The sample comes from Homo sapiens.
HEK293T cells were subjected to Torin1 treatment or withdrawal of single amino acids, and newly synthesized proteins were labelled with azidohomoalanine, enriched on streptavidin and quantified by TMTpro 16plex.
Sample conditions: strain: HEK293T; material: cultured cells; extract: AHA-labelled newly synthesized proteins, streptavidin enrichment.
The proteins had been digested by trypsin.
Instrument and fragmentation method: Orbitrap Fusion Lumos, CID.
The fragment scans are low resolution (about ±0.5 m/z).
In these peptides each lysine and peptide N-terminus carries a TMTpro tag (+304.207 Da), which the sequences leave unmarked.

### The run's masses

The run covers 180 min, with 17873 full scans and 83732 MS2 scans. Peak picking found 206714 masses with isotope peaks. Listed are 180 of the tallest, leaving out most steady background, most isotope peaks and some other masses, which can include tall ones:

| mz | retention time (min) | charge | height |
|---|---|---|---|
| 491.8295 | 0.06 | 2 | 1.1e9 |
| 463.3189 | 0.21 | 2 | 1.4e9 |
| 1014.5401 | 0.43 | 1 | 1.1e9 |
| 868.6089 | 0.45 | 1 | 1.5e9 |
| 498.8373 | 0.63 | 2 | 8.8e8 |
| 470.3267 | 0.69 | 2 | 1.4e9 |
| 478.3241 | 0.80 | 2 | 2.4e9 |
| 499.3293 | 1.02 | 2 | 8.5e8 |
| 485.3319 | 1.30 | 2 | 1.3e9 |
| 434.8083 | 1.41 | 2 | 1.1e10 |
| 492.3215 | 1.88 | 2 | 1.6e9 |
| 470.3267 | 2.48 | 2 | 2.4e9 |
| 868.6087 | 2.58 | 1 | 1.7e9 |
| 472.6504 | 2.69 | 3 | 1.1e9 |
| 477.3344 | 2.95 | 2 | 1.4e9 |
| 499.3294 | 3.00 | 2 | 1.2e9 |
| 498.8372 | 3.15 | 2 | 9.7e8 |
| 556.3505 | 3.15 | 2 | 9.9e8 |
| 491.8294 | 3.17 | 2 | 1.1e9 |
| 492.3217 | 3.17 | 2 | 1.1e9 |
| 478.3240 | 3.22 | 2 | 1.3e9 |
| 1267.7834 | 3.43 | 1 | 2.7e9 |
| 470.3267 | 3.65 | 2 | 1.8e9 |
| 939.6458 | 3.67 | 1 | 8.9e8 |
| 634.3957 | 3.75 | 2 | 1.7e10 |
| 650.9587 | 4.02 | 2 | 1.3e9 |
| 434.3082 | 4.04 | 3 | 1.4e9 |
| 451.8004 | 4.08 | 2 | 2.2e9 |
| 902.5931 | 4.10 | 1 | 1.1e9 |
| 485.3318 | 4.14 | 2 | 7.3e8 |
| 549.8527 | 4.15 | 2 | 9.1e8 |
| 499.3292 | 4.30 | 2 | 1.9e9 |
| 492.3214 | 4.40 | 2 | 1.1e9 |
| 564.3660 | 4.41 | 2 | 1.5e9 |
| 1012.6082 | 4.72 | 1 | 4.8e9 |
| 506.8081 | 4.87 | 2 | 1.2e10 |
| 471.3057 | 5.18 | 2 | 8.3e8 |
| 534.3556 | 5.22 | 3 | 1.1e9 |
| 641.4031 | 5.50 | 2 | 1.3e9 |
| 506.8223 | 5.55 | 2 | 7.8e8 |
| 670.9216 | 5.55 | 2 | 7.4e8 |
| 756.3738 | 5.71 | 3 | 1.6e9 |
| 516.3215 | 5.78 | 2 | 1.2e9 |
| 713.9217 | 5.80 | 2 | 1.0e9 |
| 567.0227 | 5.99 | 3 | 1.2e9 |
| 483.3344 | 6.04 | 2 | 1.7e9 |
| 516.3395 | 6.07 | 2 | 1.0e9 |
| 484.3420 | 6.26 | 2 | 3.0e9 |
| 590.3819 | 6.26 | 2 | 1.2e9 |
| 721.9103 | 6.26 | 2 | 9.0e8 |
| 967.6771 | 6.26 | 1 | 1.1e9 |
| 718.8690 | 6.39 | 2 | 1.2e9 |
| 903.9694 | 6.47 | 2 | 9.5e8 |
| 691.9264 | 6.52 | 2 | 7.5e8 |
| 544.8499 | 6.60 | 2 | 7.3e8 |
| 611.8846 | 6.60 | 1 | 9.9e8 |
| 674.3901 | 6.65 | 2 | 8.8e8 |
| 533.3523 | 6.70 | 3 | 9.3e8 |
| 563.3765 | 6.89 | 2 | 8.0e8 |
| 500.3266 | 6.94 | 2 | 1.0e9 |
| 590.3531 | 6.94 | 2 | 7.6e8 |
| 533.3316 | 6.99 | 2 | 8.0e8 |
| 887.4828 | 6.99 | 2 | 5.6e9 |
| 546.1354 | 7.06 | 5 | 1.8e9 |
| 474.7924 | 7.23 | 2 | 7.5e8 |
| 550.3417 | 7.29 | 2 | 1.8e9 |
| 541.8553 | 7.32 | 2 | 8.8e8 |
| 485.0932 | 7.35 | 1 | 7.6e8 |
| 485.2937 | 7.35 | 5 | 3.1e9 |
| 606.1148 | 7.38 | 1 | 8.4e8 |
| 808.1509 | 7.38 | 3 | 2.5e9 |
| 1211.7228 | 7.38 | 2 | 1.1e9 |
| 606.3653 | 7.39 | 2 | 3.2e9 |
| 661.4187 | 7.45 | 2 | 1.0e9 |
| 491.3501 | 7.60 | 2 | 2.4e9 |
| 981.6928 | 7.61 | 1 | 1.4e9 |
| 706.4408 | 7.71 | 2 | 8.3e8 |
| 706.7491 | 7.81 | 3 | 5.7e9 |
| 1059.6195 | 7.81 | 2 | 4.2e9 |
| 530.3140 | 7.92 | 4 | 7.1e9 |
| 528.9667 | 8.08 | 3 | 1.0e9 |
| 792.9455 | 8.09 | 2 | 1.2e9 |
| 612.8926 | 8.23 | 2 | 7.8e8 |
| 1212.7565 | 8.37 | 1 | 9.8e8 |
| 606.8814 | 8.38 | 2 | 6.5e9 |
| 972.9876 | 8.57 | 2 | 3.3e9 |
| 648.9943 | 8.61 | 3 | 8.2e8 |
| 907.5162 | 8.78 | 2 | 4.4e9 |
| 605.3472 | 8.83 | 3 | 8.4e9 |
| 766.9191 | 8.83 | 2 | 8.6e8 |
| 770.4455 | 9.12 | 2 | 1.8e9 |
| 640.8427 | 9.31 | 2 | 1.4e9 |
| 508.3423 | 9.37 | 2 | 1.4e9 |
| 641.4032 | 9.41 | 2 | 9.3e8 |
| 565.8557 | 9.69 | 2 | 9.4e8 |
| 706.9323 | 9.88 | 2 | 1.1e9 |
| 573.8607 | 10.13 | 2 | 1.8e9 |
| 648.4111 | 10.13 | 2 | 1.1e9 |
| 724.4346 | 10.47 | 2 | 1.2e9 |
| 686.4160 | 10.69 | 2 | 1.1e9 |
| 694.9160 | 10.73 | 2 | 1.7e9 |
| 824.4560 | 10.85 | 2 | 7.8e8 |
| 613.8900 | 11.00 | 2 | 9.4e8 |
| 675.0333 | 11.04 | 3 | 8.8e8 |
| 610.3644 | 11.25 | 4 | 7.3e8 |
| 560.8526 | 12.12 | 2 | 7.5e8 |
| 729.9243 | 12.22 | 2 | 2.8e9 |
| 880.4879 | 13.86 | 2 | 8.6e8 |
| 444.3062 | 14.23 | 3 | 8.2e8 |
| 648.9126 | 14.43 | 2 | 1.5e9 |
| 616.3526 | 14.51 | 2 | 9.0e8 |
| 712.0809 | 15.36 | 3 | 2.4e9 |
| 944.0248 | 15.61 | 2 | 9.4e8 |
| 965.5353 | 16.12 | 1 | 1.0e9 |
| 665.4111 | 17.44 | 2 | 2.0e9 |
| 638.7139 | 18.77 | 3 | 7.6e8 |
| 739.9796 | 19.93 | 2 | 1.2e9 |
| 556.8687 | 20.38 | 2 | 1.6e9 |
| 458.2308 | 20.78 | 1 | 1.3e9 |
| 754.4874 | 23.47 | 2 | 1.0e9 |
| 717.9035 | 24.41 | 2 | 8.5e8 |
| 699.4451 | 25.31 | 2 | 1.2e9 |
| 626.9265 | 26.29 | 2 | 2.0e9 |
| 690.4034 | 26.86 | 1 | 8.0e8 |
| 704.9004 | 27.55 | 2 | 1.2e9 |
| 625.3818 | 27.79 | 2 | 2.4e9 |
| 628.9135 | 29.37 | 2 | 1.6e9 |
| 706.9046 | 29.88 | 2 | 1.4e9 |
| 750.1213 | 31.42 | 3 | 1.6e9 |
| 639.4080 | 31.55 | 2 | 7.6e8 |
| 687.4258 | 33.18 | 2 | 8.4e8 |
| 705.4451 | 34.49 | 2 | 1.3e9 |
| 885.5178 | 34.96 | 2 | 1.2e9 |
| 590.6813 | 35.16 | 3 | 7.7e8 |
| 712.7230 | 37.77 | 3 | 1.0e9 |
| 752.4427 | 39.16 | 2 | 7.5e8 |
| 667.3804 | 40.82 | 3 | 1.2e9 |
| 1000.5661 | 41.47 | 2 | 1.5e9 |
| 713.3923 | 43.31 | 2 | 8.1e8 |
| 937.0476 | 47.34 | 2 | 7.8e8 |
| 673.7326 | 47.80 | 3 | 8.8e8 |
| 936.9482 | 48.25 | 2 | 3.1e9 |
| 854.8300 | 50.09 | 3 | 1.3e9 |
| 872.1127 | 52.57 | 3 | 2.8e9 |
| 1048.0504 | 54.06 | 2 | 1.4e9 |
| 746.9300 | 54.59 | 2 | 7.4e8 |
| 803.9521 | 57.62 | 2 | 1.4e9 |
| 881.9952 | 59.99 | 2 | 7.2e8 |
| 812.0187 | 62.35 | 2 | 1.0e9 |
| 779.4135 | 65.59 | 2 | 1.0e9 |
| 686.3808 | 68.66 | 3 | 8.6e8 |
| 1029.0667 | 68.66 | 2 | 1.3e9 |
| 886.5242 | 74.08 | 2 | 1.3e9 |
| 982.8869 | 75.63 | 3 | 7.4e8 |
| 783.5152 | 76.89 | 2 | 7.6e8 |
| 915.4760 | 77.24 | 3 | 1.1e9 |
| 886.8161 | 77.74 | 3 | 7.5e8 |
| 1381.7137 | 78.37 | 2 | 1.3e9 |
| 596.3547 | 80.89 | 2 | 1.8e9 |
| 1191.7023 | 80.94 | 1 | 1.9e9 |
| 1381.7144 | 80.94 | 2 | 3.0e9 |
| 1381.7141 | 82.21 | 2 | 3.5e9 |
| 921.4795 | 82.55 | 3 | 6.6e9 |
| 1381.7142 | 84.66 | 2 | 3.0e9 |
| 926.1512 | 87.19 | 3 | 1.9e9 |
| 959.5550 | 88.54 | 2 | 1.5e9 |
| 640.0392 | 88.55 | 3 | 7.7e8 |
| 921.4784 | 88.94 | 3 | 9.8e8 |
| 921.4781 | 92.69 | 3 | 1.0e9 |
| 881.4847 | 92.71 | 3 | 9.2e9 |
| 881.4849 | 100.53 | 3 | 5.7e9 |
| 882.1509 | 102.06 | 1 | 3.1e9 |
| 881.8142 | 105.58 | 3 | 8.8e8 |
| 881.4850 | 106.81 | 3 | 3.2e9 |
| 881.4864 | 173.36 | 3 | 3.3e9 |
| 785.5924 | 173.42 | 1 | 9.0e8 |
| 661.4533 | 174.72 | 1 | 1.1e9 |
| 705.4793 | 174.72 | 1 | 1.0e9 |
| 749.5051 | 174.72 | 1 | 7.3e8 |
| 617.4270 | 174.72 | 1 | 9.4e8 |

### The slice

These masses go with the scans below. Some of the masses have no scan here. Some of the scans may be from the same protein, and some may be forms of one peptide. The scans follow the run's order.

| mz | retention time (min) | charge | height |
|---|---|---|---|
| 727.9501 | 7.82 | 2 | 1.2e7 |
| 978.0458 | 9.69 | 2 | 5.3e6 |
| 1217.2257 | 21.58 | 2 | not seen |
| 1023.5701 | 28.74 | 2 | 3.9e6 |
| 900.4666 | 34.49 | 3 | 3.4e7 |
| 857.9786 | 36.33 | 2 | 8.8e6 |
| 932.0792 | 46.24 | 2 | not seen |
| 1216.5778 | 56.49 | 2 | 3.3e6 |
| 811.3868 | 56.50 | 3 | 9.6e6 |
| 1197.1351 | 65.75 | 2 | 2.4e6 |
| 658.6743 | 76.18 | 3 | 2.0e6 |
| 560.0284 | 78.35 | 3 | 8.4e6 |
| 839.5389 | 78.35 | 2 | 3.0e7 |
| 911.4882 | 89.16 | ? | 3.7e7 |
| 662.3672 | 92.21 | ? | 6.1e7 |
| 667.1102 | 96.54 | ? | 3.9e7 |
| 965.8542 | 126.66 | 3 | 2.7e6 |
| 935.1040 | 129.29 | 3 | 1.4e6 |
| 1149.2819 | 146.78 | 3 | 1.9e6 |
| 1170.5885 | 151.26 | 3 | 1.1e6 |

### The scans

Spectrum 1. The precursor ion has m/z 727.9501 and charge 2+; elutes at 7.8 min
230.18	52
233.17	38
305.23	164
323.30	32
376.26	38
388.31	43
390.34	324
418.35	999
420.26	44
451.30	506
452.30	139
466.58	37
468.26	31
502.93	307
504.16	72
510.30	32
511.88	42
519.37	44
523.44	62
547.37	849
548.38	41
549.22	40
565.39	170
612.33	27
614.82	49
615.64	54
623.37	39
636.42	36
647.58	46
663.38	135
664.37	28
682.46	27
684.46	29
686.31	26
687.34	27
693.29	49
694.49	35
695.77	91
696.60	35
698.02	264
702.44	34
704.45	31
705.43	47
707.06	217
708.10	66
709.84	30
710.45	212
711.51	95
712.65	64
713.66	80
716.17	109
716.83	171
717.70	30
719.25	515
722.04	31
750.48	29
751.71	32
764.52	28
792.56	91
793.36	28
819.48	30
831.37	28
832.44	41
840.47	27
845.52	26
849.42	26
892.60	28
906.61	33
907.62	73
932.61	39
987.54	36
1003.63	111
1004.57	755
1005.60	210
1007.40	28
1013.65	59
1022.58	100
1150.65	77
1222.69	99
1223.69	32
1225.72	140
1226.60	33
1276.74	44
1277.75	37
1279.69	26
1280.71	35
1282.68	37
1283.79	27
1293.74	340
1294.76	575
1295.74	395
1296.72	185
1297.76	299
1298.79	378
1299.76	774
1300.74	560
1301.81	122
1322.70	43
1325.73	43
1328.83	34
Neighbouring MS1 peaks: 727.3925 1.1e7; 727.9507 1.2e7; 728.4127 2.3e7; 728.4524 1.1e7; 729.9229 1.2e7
Matched peaks: {"451.30": "y1", "523.44": "b2", "636.42": "b3", "663.38": "y3", "664.37": "y3 isotope", "719.25": "p-H2O^2+", "792.56": "b4", "819.48": "y4", "932.61": "y5", "987.54": "b6-NH3", "1003.63": "y6", "1004.57": "b6", "1005.60": "b6 isotope"}
Interpretation: FAIRPDK
Reliability: 90%
Source protein: NADH-cytochrome b5 reductase 3 (CYB5R3, P00387)

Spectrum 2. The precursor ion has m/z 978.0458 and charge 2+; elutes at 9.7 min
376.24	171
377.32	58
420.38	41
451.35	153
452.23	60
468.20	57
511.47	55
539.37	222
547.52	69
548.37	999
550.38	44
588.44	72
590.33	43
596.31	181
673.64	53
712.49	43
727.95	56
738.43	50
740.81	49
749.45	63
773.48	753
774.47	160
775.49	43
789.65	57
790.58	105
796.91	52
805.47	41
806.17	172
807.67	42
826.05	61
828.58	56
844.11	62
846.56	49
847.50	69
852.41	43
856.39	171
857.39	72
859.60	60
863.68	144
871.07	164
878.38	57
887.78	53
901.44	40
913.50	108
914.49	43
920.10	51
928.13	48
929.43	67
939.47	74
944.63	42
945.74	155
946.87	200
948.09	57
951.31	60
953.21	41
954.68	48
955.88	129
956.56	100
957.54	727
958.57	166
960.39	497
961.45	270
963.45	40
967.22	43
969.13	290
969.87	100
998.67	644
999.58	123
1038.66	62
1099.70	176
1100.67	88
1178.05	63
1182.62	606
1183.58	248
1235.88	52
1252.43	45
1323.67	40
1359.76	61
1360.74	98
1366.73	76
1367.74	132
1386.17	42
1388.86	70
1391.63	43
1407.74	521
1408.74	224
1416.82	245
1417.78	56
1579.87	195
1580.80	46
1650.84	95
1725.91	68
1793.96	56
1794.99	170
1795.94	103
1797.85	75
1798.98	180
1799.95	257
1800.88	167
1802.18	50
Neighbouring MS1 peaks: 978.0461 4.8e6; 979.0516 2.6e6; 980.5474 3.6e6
Matched peaks: {"376.24": "b1", "377.32": "b1 isotope", "451.35": "y1", "452.23": "y1 isotope", "511.47": "a2", "539.37": "b2", "548.37": "y2", "550.38": "y7^2+", "596.31": "b3", "773.48": "y4", "774.47": "y4 isotope", "790.58": "y11^2+", "828.58": "a5", "856.39": "b5", "857.39": "b5 isotope", "901.44": "y5", "939.47": "b6-H2O", "957.54": "b6", "958.57": "b6 isotope", "969.13": "p-H2O^2+", "969.87": "p-NH3^2+", "998.67": "y6", "999.58": "y6 isotope", "1099.70": "y7", "1100.67": "y7 isotope", "1182.62": "b8", "1183.58": "b8 isotope", "1359.76": "y9", "1407.74": "b10", "1408.74": "b10 isotope", "1416.82": "y10", "1417.78": "y10 isotope", "1579.87": "y11", "1580.80": "y11 isotope"}
Interpretation: AYGPYTPQPQPK
Reliability: 99%
Source protein: Forkhead box protein C1 (FOXC1, Q12948)

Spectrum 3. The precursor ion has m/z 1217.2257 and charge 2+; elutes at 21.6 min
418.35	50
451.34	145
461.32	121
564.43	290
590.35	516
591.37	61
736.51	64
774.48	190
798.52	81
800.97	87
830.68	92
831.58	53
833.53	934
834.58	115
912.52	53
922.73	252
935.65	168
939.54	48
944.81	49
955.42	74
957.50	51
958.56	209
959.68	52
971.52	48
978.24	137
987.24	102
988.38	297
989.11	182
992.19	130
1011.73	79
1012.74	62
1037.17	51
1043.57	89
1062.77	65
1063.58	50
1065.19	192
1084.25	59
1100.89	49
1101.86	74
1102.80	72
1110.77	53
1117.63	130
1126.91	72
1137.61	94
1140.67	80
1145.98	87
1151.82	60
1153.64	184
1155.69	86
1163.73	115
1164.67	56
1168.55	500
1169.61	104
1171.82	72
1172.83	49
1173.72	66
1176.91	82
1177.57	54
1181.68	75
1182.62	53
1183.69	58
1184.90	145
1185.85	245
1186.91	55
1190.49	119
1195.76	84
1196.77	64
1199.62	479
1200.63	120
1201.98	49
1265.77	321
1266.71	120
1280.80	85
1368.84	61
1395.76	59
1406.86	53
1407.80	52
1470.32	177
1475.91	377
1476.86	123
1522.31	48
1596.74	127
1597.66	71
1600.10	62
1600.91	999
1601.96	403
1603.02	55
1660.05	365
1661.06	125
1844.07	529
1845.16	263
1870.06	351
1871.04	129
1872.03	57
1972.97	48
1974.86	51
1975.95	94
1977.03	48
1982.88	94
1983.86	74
Matched peaks: {"451.34": "y1", "461.32": "b2", "564.43": "y2", "590.35": "b3", "591.37": "b3 isotope", "736.51": "y4", "774.48": "b5", "800.97": "b10^2+", "830.68": "y10^2+", "833.53": "y5", "834.58": "y5 isotope", "922.73": "y12^2+", "935.65": "b13^2+", "958.56": "b7", "959.68": "b7 isotope", "978.24": "y13-H2O^2+", "987.24": "y13^2+", "992.19": "b14^2+", "1140.67": "a9", "1168.55": "b9", "1169.61": "b9 isotope", "1265.77": "y6", "1266.71": "y6 isotope", "1475.91": "y8", "1476.86": "y8 isotope", "1600.91": "b10", "1601.96": "b10 isotope", "1660.05": "y10", "1661.06": "y10 isotope", "1844.07": "y12", "1845.16": "y12 isotope", "1870.06": "b13", "1871.04": "b13 isotope"}
Interpretation: GVEPSPSPIKPGDIK
Reliability: 99%
Source protein: Ubiquitin recognition factor in ER-associated degradation protein 1 (UFD1, Q92890)

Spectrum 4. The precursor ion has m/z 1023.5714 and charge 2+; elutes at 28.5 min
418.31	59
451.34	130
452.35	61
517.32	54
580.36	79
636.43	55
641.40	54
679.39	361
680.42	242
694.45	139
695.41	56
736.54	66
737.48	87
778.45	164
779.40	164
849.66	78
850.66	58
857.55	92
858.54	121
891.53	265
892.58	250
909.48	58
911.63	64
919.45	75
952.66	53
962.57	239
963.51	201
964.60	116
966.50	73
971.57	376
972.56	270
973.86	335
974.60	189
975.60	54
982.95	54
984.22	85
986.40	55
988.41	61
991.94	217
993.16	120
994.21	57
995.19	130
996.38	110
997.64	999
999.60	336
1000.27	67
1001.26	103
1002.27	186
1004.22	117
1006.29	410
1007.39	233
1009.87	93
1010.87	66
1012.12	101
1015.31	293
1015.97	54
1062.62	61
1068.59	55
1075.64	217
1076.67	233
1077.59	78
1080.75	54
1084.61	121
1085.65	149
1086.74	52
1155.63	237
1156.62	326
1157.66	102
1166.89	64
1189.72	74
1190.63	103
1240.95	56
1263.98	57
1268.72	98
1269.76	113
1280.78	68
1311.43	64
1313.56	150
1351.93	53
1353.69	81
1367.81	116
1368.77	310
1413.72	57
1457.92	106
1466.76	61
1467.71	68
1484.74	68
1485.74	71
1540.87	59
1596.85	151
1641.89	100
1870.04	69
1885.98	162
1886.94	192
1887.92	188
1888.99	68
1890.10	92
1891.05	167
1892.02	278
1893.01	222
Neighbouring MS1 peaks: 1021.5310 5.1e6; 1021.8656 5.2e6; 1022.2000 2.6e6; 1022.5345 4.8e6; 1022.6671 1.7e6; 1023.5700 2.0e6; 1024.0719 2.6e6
Matched peaks: {"451.34": "y1", "580.36": "y2", "679.39": "b4", "694.45": "y3", "695.41": "y3 isotope", "778.45": "b5", "857.55": "y4", "891.53": "b6", "962.57": "b7", "971.57": "y5", "972.56": "y5 isotope", "1075.64": "b8", "1084.61": "y6", "1155.63": "y7", "1189.72": "b9", "1268.72": "y8", "1367.81": "y9", "1466.76": "b11", "1467.71": "b11 isotope"}
Interpretation: TTGDVIAINYNEK
Reliability: 99%
Source protein: Ubiquitin recognition factor in ER-associated degradation protein 1 (UFD1, Q92890)

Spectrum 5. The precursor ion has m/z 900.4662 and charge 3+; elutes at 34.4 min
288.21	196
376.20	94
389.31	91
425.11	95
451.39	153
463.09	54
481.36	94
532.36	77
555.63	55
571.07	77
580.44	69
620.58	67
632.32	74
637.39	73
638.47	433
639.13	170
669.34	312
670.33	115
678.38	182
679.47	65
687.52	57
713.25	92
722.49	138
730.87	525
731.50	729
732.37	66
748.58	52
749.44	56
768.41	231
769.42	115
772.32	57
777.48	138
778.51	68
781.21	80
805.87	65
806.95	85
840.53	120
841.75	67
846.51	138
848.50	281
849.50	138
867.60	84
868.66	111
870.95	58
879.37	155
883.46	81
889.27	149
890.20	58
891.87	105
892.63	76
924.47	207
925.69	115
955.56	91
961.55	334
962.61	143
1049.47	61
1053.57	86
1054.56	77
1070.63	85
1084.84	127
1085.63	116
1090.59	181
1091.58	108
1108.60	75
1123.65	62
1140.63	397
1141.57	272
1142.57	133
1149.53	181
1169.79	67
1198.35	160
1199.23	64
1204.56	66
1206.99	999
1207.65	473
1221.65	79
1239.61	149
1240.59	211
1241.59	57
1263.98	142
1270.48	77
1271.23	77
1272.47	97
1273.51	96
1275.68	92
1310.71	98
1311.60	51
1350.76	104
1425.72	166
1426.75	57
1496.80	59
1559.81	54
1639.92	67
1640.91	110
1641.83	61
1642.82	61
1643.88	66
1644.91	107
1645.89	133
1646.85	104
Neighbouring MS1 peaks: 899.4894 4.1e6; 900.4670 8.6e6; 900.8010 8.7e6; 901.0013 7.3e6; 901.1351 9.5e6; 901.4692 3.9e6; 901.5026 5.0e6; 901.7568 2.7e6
Matched peaks: {"288.21": "y2", "376.20": "b1", "620.58": "y11^2+", "638.47": "b10^2+", "669.34": "y5", "670.33": "y5 isotope", "678.38": "b4", "679.47": "b4 isotope", "713.25": "y13^2+", "730.87": "b12^2+", "748.58": "y14^2+", "749.44": "a5", "768.41": "y6", "769.42": "y6 isotope", "777.48": "b5", "778.51": "b5 isotope", "805.87": "y15^2+", "848.50": "b6", "867.60": "y7", "924.47": "y8", "961.55": "b7", "962.61": "b7 isotope", "1053.57": "y9", "1084.84": "b19^2+", "1090.59": "b8", "1091.58": "b8 isotope", "1140.63": "y10", "1141.57": "y10 isotope", "1149.53": "b20^2+", "1204.56": "b9", "1206.99": "b21^2+", "1221.65": "y11-H2O", "1239.61": "y11", "1275.68": "b10", "1310.71": "y12", "1311.60": "y12 isotope", "1559.81": "b13"}
Interpretation: ASSQVALENANAVSEGVVHEDLR
Reliability: 99%
Source protein: Nucleolar protein 56 (NOP56, O00567)

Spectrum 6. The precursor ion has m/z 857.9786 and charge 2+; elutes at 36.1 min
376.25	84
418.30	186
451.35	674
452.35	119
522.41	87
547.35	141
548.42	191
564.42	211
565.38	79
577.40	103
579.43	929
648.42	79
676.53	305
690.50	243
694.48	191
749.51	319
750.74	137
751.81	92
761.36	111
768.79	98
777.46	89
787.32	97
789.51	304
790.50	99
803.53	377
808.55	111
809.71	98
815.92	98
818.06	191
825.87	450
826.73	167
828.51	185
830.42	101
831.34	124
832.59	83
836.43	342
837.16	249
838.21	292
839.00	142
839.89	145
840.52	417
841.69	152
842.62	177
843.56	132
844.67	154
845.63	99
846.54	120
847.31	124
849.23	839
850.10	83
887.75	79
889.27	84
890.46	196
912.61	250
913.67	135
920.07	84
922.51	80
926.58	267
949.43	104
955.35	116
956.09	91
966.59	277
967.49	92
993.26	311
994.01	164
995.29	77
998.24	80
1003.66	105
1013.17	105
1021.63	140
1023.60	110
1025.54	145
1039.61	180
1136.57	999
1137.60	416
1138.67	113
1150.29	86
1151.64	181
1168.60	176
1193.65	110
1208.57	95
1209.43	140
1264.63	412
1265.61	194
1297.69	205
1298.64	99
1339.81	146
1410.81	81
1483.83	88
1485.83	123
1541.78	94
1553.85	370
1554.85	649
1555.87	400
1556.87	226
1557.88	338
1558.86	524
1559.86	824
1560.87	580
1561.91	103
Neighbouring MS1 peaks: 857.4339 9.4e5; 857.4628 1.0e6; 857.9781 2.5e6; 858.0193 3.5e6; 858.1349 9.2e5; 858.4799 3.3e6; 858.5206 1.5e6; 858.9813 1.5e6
Matched peaks: {"418.30": "b1", "451.35": "y1", "452.35": "y1 isotope", "522.41": "y2", "547.35": "b2", "579.43": "y3", "648.42": "a3", "676.53": "b3", "694.48": "y4", "789.51": "b4", "790.50": "b4 isotope", "849.23": "p-H2O^2+", "926.58": "y6", "1003.66": "b6-H2O", "1021.63": "b6", "1039.61": "y7", "1136.57": "b7", "1137.60": "b7 isotope", "1151.64": "y8-NH3", "1168.60": "y8", "1193.65": "b8", "1264.63": "b9", "1265.61": "b9 isotope", "1297.69": "y9", "1298.64": "y9 isotope"}
Interpretation: LEELTMDGAK
Reliability: 99%
Source protein: Nucleolar protein 56 (NOP56, O00567)

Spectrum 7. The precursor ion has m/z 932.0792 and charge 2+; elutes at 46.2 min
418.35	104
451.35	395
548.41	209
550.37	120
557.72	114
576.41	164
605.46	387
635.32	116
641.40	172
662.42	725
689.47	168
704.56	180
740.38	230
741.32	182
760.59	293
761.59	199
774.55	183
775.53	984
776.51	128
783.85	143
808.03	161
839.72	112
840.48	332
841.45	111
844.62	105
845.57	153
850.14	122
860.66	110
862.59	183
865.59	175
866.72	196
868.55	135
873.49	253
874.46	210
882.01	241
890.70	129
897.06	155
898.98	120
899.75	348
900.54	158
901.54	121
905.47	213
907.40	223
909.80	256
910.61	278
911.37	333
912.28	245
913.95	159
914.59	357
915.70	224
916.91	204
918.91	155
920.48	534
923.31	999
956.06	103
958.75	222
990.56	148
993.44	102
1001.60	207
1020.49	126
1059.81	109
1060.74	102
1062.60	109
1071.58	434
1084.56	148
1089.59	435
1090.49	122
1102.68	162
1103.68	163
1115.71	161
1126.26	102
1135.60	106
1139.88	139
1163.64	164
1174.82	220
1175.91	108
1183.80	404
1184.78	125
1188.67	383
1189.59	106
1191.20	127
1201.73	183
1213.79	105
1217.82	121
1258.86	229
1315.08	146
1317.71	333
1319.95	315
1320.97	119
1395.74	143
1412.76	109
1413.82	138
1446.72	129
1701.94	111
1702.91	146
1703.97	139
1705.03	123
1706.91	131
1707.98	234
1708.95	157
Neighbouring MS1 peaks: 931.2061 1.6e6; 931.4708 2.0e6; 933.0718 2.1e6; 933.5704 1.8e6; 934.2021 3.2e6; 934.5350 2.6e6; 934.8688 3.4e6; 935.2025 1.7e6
Matched peaks: {"451.35": "y1", "548.41": "a3", "576.41": "b3", "605.46": "y3", "662.42": "y4", "689.47": "b4", "760.59": "b5", "845.57": "y6-NH3 or a6", "862.59": "y6", "923.31": "p-H2O^2+", "990.56": "y7", "1001.60": "b7", "1102.68": "b8", "1103.68": "y8", "1174.82": "y9", "1175.91": "y9 isotope", "1183.80": "b9-H2O", "1201.73": "b9", "1258.86": "b10"}
Interpretation: GTLIAIQTVGPGK
Reliability: 99%
Source protein: Histone-lysine N-methyltransferase SETDB1 (SETDB1, Q15047)

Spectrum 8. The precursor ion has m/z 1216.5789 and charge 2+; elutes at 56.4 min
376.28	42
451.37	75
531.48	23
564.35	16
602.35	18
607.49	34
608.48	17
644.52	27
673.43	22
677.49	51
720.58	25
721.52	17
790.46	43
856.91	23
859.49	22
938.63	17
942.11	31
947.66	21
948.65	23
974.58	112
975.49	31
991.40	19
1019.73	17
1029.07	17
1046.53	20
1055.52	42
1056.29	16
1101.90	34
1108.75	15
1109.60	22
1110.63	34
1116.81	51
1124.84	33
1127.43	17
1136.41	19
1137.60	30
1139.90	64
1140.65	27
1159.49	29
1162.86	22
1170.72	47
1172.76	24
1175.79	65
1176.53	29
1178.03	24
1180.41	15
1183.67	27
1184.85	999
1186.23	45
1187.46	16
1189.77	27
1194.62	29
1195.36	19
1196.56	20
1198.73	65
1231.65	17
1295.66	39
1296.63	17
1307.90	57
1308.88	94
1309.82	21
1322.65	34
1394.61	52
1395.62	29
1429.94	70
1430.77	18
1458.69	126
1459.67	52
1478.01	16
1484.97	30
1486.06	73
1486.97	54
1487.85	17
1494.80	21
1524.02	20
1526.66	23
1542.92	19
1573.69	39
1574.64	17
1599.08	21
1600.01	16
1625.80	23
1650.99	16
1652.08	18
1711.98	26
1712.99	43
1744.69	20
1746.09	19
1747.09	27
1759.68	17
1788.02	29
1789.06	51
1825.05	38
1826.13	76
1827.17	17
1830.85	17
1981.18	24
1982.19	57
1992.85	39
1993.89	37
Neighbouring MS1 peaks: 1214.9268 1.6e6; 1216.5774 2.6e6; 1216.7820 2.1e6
Matched peaks: {"376.28": "b1", "673.43": "b4", "790.46": "y6-NH3", "859.49": "b5", "974.58": "b6", "975.49": "b6 isotope", "1109.60": "a7", "1110.63": "y9", "1137.60": "b7", "1176.53": "b8-H2O", "1194.62": "b8", "1295.66": "y11", "1296.63": "y11 isotope", "1322.65": "b9", "1458.69": "y12", "1459.67": "y12 isotope", "1526.66": "b11", "1573.69": "y13", "1574.64": "y13 isotope", "1625.80": "b12"}
Interpretation: APEAWDYGQGFVNEEM[Oxidation]IR
Reliability: 90%
Source protein: NADH-cytochrome b5 reductase 3 (CYB5R3, P00387)

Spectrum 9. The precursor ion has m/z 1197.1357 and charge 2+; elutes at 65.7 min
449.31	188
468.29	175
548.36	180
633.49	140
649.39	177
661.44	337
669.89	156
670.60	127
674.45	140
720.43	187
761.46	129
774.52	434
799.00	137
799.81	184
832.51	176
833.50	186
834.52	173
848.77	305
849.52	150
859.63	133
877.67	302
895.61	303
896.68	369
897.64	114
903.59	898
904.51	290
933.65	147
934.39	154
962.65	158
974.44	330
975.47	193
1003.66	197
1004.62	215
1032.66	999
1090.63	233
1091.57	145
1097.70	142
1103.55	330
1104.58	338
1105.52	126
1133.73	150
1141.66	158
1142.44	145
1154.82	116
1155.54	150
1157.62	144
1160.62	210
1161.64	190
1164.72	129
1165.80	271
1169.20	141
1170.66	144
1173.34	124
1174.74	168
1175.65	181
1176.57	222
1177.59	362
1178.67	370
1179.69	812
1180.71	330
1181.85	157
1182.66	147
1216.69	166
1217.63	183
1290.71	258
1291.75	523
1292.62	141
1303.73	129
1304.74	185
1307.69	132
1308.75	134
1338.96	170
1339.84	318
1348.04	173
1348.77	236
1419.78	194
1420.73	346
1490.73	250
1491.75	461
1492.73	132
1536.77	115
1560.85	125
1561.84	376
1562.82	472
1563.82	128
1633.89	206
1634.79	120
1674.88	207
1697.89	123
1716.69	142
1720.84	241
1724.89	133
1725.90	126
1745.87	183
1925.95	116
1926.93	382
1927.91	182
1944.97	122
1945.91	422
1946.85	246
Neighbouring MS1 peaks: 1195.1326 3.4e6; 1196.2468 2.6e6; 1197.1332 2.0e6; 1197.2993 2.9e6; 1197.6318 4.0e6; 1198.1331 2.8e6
Matched peaks: {"449.31": "b2", "649.39": "y7", "674.45": "b4", "720.43": "y8", "761.46": "b5", "832.51": "b6", "833.50": "y9", "903.59": "b7", "904.51": "b7 isotope", "974.44": "b8", "975.47": "b8 isotope", "1003.66": "y11", "1090.63": "y12", "1091.57": "y12 isotope", "1103.55": "b9", "1160.62": "y13-NH3", "1161.64": "y13-NH3 isotope", "1177.59": "y13", "1216.69": "b10", "1290.71": "y14", "1303.73": "b11", "1419.78": "y15", "1490.73": "y16", "1560.85": "b14", "1561.84": "y17", "1944.97": "y21"}
Interpretation: GSPQSAAAELSSGLLASAAASSR
Reliability: 99%
Source protein: Forkhead box protein C1 (FOXC1, Q12948)

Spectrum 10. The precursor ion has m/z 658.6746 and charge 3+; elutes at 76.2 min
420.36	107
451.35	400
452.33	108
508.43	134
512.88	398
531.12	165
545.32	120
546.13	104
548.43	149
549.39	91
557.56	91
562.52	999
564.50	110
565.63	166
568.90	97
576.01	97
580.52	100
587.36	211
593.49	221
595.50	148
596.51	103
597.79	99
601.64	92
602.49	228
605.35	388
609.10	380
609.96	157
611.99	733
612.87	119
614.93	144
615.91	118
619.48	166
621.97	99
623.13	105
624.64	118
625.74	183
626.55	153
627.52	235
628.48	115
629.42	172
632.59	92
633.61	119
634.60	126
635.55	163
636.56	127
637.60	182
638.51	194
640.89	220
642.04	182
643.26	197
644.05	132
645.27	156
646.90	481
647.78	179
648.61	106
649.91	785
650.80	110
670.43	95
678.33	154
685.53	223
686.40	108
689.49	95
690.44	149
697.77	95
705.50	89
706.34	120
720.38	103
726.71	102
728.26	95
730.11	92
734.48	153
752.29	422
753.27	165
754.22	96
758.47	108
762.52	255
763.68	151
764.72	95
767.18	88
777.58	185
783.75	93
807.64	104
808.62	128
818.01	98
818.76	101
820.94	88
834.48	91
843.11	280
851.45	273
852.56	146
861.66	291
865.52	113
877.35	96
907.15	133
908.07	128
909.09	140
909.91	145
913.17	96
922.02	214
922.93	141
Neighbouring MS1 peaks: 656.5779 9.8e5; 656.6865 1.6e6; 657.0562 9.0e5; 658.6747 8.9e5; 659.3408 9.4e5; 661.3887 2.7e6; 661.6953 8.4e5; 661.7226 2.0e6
Matched peaks: {"557.56": "y9^2+", "562.52": "b7^2+", "605.35": "y5", "611.99": "b8^2+", "621.97": "y10^2+", "752.29": "y6", "753.27": "y6 isotope", "851.45": "y7", "852.56": "y7 isotope", "861.66": "b5"}
Interpretation: LQSVEYVVFDEADR
Reliability: 90%
Source protein: ATP-dependent RNA helicase DDX54 (DDX54, Q8TDD1)

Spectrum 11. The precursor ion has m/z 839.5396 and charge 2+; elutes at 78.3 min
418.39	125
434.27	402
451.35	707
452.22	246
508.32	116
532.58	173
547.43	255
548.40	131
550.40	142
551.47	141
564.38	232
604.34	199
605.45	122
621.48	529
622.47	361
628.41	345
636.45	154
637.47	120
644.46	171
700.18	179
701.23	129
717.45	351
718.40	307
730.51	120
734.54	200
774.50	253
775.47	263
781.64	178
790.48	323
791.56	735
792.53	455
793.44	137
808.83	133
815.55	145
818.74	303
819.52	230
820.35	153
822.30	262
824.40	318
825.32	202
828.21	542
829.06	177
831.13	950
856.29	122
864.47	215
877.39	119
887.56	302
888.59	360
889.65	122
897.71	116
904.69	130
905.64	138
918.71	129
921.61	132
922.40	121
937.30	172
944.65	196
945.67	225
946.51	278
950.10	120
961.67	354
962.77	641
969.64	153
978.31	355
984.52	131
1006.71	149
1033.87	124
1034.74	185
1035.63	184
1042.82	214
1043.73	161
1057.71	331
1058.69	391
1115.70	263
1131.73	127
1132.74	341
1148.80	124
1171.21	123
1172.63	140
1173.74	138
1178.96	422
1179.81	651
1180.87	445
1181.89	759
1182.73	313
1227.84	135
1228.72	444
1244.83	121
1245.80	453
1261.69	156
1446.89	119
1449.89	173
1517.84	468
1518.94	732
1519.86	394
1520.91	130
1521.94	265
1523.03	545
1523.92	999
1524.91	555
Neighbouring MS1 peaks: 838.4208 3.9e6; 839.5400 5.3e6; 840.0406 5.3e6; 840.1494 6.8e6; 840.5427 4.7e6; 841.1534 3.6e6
Matched peaks: {"434.27": "b1", "451.35": "y1", "452.22": "y1 isotope", "547.43": "b2 or y2-NH3", "564.38": "y2", "604.34": "b3", "621.48": "y3", "717.45": "b4", "734.54": "y4", "774.50": "b5", "791.56": "y5", "792.53": "y5 isotope", "887.56": "b6", "904.69": "y6", "944.65": "b7 or y7-NH3", "961.67": "y7", "1057.71": "b8", "1131.73": "y9", "1227.84": "b10 or y10-NH3", "1244.83": "y10"}
Interpretation: ELGLGLGLGLK
Reliability: 99%
Source protein: RNA-binding protein 42 (RBM42, Q9BTD8)

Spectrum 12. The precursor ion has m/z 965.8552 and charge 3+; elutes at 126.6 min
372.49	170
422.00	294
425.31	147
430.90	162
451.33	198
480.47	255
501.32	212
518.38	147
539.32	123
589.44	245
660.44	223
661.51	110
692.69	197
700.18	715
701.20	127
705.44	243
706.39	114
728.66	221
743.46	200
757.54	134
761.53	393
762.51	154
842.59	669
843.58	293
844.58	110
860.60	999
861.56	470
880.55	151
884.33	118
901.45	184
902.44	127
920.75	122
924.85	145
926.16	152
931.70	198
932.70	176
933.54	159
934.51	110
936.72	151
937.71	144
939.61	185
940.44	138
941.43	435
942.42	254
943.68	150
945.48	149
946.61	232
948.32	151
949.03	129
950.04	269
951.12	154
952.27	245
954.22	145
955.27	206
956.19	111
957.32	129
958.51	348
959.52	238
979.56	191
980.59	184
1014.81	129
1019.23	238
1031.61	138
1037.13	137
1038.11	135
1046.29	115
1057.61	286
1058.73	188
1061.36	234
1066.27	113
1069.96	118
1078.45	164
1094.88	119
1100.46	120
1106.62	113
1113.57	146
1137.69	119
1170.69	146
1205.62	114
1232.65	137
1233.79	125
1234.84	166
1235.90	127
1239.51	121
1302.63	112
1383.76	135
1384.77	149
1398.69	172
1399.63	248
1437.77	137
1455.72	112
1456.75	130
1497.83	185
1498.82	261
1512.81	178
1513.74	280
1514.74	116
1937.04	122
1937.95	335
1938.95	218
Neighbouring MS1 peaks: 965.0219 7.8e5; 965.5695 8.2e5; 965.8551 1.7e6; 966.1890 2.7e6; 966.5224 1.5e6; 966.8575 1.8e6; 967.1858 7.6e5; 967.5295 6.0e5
Matched peaks: {"451.33": "y9^2+", "501.32": "y5", "518.38": "b3", "589.44": "b4", "660.44": "b5", "661.51": "b5 isotope", "700.18": "y14^2+", "705.44": "y7", "706.39": "y7 isotope", "728.66": "y15^2+", "743.46": "b6-H2O", "761.53": "b6", "762.51": "b6 isotope", "842.59": "b7-H2O", "843.58": "b7-H2O isotope", "860.60": "b7", "861.56": "b7 isotope", "901.45": "y9", "902.44": "y9 isotope", "920.75": "y19^2+", "931.70": "a8", "941.43": "y10-NH3", "942.42": "y10-NH3 isotope", "958.51": "y10", "959.52": "y10 isotope", "1057.61": "y11", "1058.73": "y11 isotope", "1398.69": "y14", "1455.72": "y15", "1497.83": "b14", "1512.81": "y16", "1937.04": "y20"}
Interpretation: AAAAATVVPPMVGGPPFVGPVGFGPGDR
Reliability: 99%
Source protein: RNA-binding protein 42 (RBM42, Q9BTD8)

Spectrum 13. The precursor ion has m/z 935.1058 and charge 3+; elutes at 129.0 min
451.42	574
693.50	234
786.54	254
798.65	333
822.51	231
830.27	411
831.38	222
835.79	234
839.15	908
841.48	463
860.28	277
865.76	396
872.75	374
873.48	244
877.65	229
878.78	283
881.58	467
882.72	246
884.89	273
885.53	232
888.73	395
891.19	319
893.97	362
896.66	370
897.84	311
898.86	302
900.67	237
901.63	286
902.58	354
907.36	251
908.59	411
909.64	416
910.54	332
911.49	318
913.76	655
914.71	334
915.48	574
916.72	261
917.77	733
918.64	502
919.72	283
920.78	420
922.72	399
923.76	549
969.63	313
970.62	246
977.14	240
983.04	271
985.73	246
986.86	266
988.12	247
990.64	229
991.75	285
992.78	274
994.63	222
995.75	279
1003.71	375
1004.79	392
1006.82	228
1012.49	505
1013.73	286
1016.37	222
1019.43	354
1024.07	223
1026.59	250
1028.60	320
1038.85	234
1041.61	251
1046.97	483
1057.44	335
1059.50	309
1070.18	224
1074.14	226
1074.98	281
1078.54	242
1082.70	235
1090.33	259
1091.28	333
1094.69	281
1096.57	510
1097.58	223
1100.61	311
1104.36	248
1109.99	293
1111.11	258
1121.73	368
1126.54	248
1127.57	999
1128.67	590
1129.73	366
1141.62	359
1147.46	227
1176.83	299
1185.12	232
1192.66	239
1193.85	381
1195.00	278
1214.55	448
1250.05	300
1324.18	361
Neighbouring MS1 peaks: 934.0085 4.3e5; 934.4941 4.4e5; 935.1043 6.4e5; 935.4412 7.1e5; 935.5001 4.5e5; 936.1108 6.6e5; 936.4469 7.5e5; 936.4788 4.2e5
Matched peaks: {"693.50": "y6", "786.54": "b11-H2O^2+", "822.51": "y7", "839.15": "y14^2+", "896.66": "y15^2+", "917.77": "b13^2+", "969.63": "y8", "970.62": "y8 isotope", "991.75": "b14^2+", "1003.71": "y17^2+", "1012.49": "b6", "1096.57": "y18^2+", "1100.61": "y9", "1127.57": "b7", "1128.67": "b7 isotope", "1141.62": "b17^2+", "1185.12": "b18^2+", "1214.55": "y10"}
Interpretation: GSYWTLDPDSYNMFENGSFLR
Reliability: 90%
Source protein: Forkhead box protein C1 (FOXC1, Q12948) (or a close relative)

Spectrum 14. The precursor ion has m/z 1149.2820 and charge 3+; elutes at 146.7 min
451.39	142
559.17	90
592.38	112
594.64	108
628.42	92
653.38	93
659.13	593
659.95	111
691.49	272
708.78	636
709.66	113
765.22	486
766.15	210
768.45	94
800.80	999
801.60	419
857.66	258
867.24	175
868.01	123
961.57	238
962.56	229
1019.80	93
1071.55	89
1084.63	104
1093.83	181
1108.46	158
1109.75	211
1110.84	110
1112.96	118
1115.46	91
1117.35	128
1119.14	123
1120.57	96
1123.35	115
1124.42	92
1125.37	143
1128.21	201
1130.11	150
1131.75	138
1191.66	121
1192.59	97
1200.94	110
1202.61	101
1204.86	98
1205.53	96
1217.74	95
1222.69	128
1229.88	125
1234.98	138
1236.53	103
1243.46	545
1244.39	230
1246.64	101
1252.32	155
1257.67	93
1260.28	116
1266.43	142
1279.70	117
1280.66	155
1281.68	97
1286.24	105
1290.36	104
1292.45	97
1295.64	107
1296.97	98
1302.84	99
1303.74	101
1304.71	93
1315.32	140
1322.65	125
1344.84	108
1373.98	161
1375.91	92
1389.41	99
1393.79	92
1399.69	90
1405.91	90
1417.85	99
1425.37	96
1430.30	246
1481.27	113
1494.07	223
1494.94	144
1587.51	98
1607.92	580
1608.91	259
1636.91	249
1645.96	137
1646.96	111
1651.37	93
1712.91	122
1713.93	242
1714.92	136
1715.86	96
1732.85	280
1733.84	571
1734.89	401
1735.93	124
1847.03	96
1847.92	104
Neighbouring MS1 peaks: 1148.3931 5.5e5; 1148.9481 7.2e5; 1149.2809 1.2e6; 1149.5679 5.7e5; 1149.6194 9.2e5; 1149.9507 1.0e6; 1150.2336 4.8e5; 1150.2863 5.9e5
Matched peaks: {"594.64": "b8^2+", "628.42": "b3", "659.13": "b9^2+", "708.78": "b10^2+", "765.22": "b11^2+", "800.80": "b12^2+", "961.57": "y7", "1019.80": "b16^2+", "1108.46": "y8", "1112.96": "b18^2+", "1130.11": "y19^2+", "1222.69": "y9", "1243.46": "b20^2+", "1279.70": "y10", "1494.07": "b24^2+", "1636.91": "y13", "1712.91": "b13", "1733.84": "y14", "1734.89": "y14 isotope", "1847.03": "y15", "1847.92": "y15 isotope"}
Interpretation: SVHPYEVAEVIALPVEQ[Deamidated]GNFPYLQWVR
Reliability: 30%
Lower-ranked matches: SVHPYEVAEVIALPVEQGN[Deamidated]FPYLQWVR, 5%
Source protein: Protein CutA (CUTA, O60888), if the peptide is right

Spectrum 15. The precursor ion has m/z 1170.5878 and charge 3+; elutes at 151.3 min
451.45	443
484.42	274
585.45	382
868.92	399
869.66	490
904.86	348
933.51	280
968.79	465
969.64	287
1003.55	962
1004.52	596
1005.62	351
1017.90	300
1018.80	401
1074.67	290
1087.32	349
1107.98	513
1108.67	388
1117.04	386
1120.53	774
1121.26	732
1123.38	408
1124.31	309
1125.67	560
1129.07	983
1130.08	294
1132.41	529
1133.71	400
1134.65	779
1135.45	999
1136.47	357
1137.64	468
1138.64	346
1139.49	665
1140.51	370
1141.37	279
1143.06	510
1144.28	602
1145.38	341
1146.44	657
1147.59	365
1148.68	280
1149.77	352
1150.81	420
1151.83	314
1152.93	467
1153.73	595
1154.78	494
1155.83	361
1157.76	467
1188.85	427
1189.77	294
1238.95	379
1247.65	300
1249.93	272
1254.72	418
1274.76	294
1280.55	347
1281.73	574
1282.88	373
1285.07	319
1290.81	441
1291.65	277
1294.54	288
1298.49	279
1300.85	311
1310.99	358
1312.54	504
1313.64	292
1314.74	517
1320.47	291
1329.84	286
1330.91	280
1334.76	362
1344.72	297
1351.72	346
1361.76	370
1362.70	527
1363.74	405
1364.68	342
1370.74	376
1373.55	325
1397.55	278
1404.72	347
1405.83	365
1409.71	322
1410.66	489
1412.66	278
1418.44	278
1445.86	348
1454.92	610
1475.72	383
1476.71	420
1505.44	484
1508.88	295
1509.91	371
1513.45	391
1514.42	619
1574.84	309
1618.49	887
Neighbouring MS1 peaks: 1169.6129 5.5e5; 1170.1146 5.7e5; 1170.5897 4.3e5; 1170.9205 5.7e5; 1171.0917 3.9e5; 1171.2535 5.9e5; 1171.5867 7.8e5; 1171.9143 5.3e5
Matched peaks: {"904.86": "b16^2+", "968.79": "b18^2+", "1003.55": "y9", "1004.52": "y9 isotope", "1074.67": "b20^2+", "1132.41": "b21^2+", "1133.71": "b10", "1134.65": "y10", "1188.85": "b22^2+", "1247.65": "y11", "1281.73": "y25^2+", "1344.72": "y12-H2O", "1362.70": "y12", "1363.74": "y12 isotope", "1404.72": "b26^2+", "1409.71": "b12", "1418.44": "y28^2+", "1475.72": "y13", "1476.71": "y13 isotope", "1574.84": "y14 or y31^2+"}
Interpretation: GLSISGEGGAFEQQAAGAVLDLMGDEAQNLTR
Reliability: 90%
Source protein: ATP-dependent RNA helicase DDX54 (DDX54, Q8TDD1)

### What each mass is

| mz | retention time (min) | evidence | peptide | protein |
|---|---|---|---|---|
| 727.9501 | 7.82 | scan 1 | FAIRPDK | CYB5R3 |
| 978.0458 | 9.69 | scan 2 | AYGPYTPQPQPK | FOXC1 |
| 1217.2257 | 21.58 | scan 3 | GVEPSPSPIKPGDIK | UFD1 |
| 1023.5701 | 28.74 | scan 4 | TTGDVIAINYNEK | UFD1 |
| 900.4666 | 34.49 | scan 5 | ASSQVALENANAVSEGVVHEDLR | NOP56 |
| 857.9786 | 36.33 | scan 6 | LEELTMDGAK | NOP56 |
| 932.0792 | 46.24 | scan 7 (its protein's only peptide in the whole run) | GTLIAIQTVGPGK | SETDB1 (rests on one peptide) |
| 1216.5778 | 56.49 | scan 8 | APEAWDYGQGFVNEEM[Oxidation]IR | CYB5R3 |
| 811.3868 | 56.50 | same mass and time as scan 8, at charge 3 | APEAWDYGQGFVNEEM[Oxidation]IR | CYB5R3 |
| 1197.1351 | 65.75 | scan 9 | GSPQSAAAELSSGLLASAAASSR | FOXC1 |
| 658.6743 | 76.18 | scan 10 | LQSVEYVVFDEADR | DDX54 |
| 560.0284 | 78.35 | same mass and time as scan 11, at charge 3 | ELGLGLGLGLK | RBM42 |
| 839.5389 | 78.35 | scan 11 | ELGLGLGLGLK | RBM42 |
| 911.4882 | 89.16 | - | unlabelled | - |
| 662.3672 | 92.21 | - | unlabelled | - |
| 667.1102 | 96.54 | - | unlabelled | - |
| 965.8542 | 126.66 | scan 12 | AAAAATVVPPMVGGPPFVGPVGFGPGDR | RBM42 |
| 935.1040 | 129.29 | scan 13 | GSYWTLDPDSYNMFENGSFLR | FOXC1 (or a close relative) |
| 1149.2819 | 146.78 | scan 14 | SVHPYEVAEVIALPVEQ[Deamidated]GNFPYLQWVR (only a guess) | CUTA, if the peptide is right |
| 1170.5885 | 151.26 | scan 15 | GLSISGEGGAFEQQAAGAVLDLMGDEAQNLTR | DDX54 |

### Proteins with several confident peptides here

- Scans 1 and 8: 2 peptides of NADH-cytochrome b5 reductase 3 (CYB5R3, P00387). These scans cover residues 157-163 and 242-259 of its 301 residues.
- Scans 2, 9 and 13: 3 peptides of Forkhead box protein C1 (FOXC1, Q12948). These scans cover residues 63-74, 149-169 and 319-341 of its 553 residues. 1 of the peptides could also come from a close relative.
- Scans 3 and 4: 2 peptides of Ubiquitin recognition factor in ER-associated degradation protein 1 (UFD1, Q92890). These scans cover residues 153-165 and 241-255 of its 307 residues.
- Scans 5 and 6: 2 peptides of Nucleolar protein 56 (NOP56, O00567). These scans cover residues 55-77 and 231-240 of its 594 residues.
- Scans 10 and 15: 2 peptides of ATP-dependent RNA helicase DDX54 (DDX54, Q8TDD1). These scans cover residues 238-251 and 694-725 of its 881 residues.
- Scans 11 and 12: 2 peptides of RNA-binding protein 42 (RBM42, Q9BTD8). These scans cover residues 103-130 and 236-246 of its 480 residues.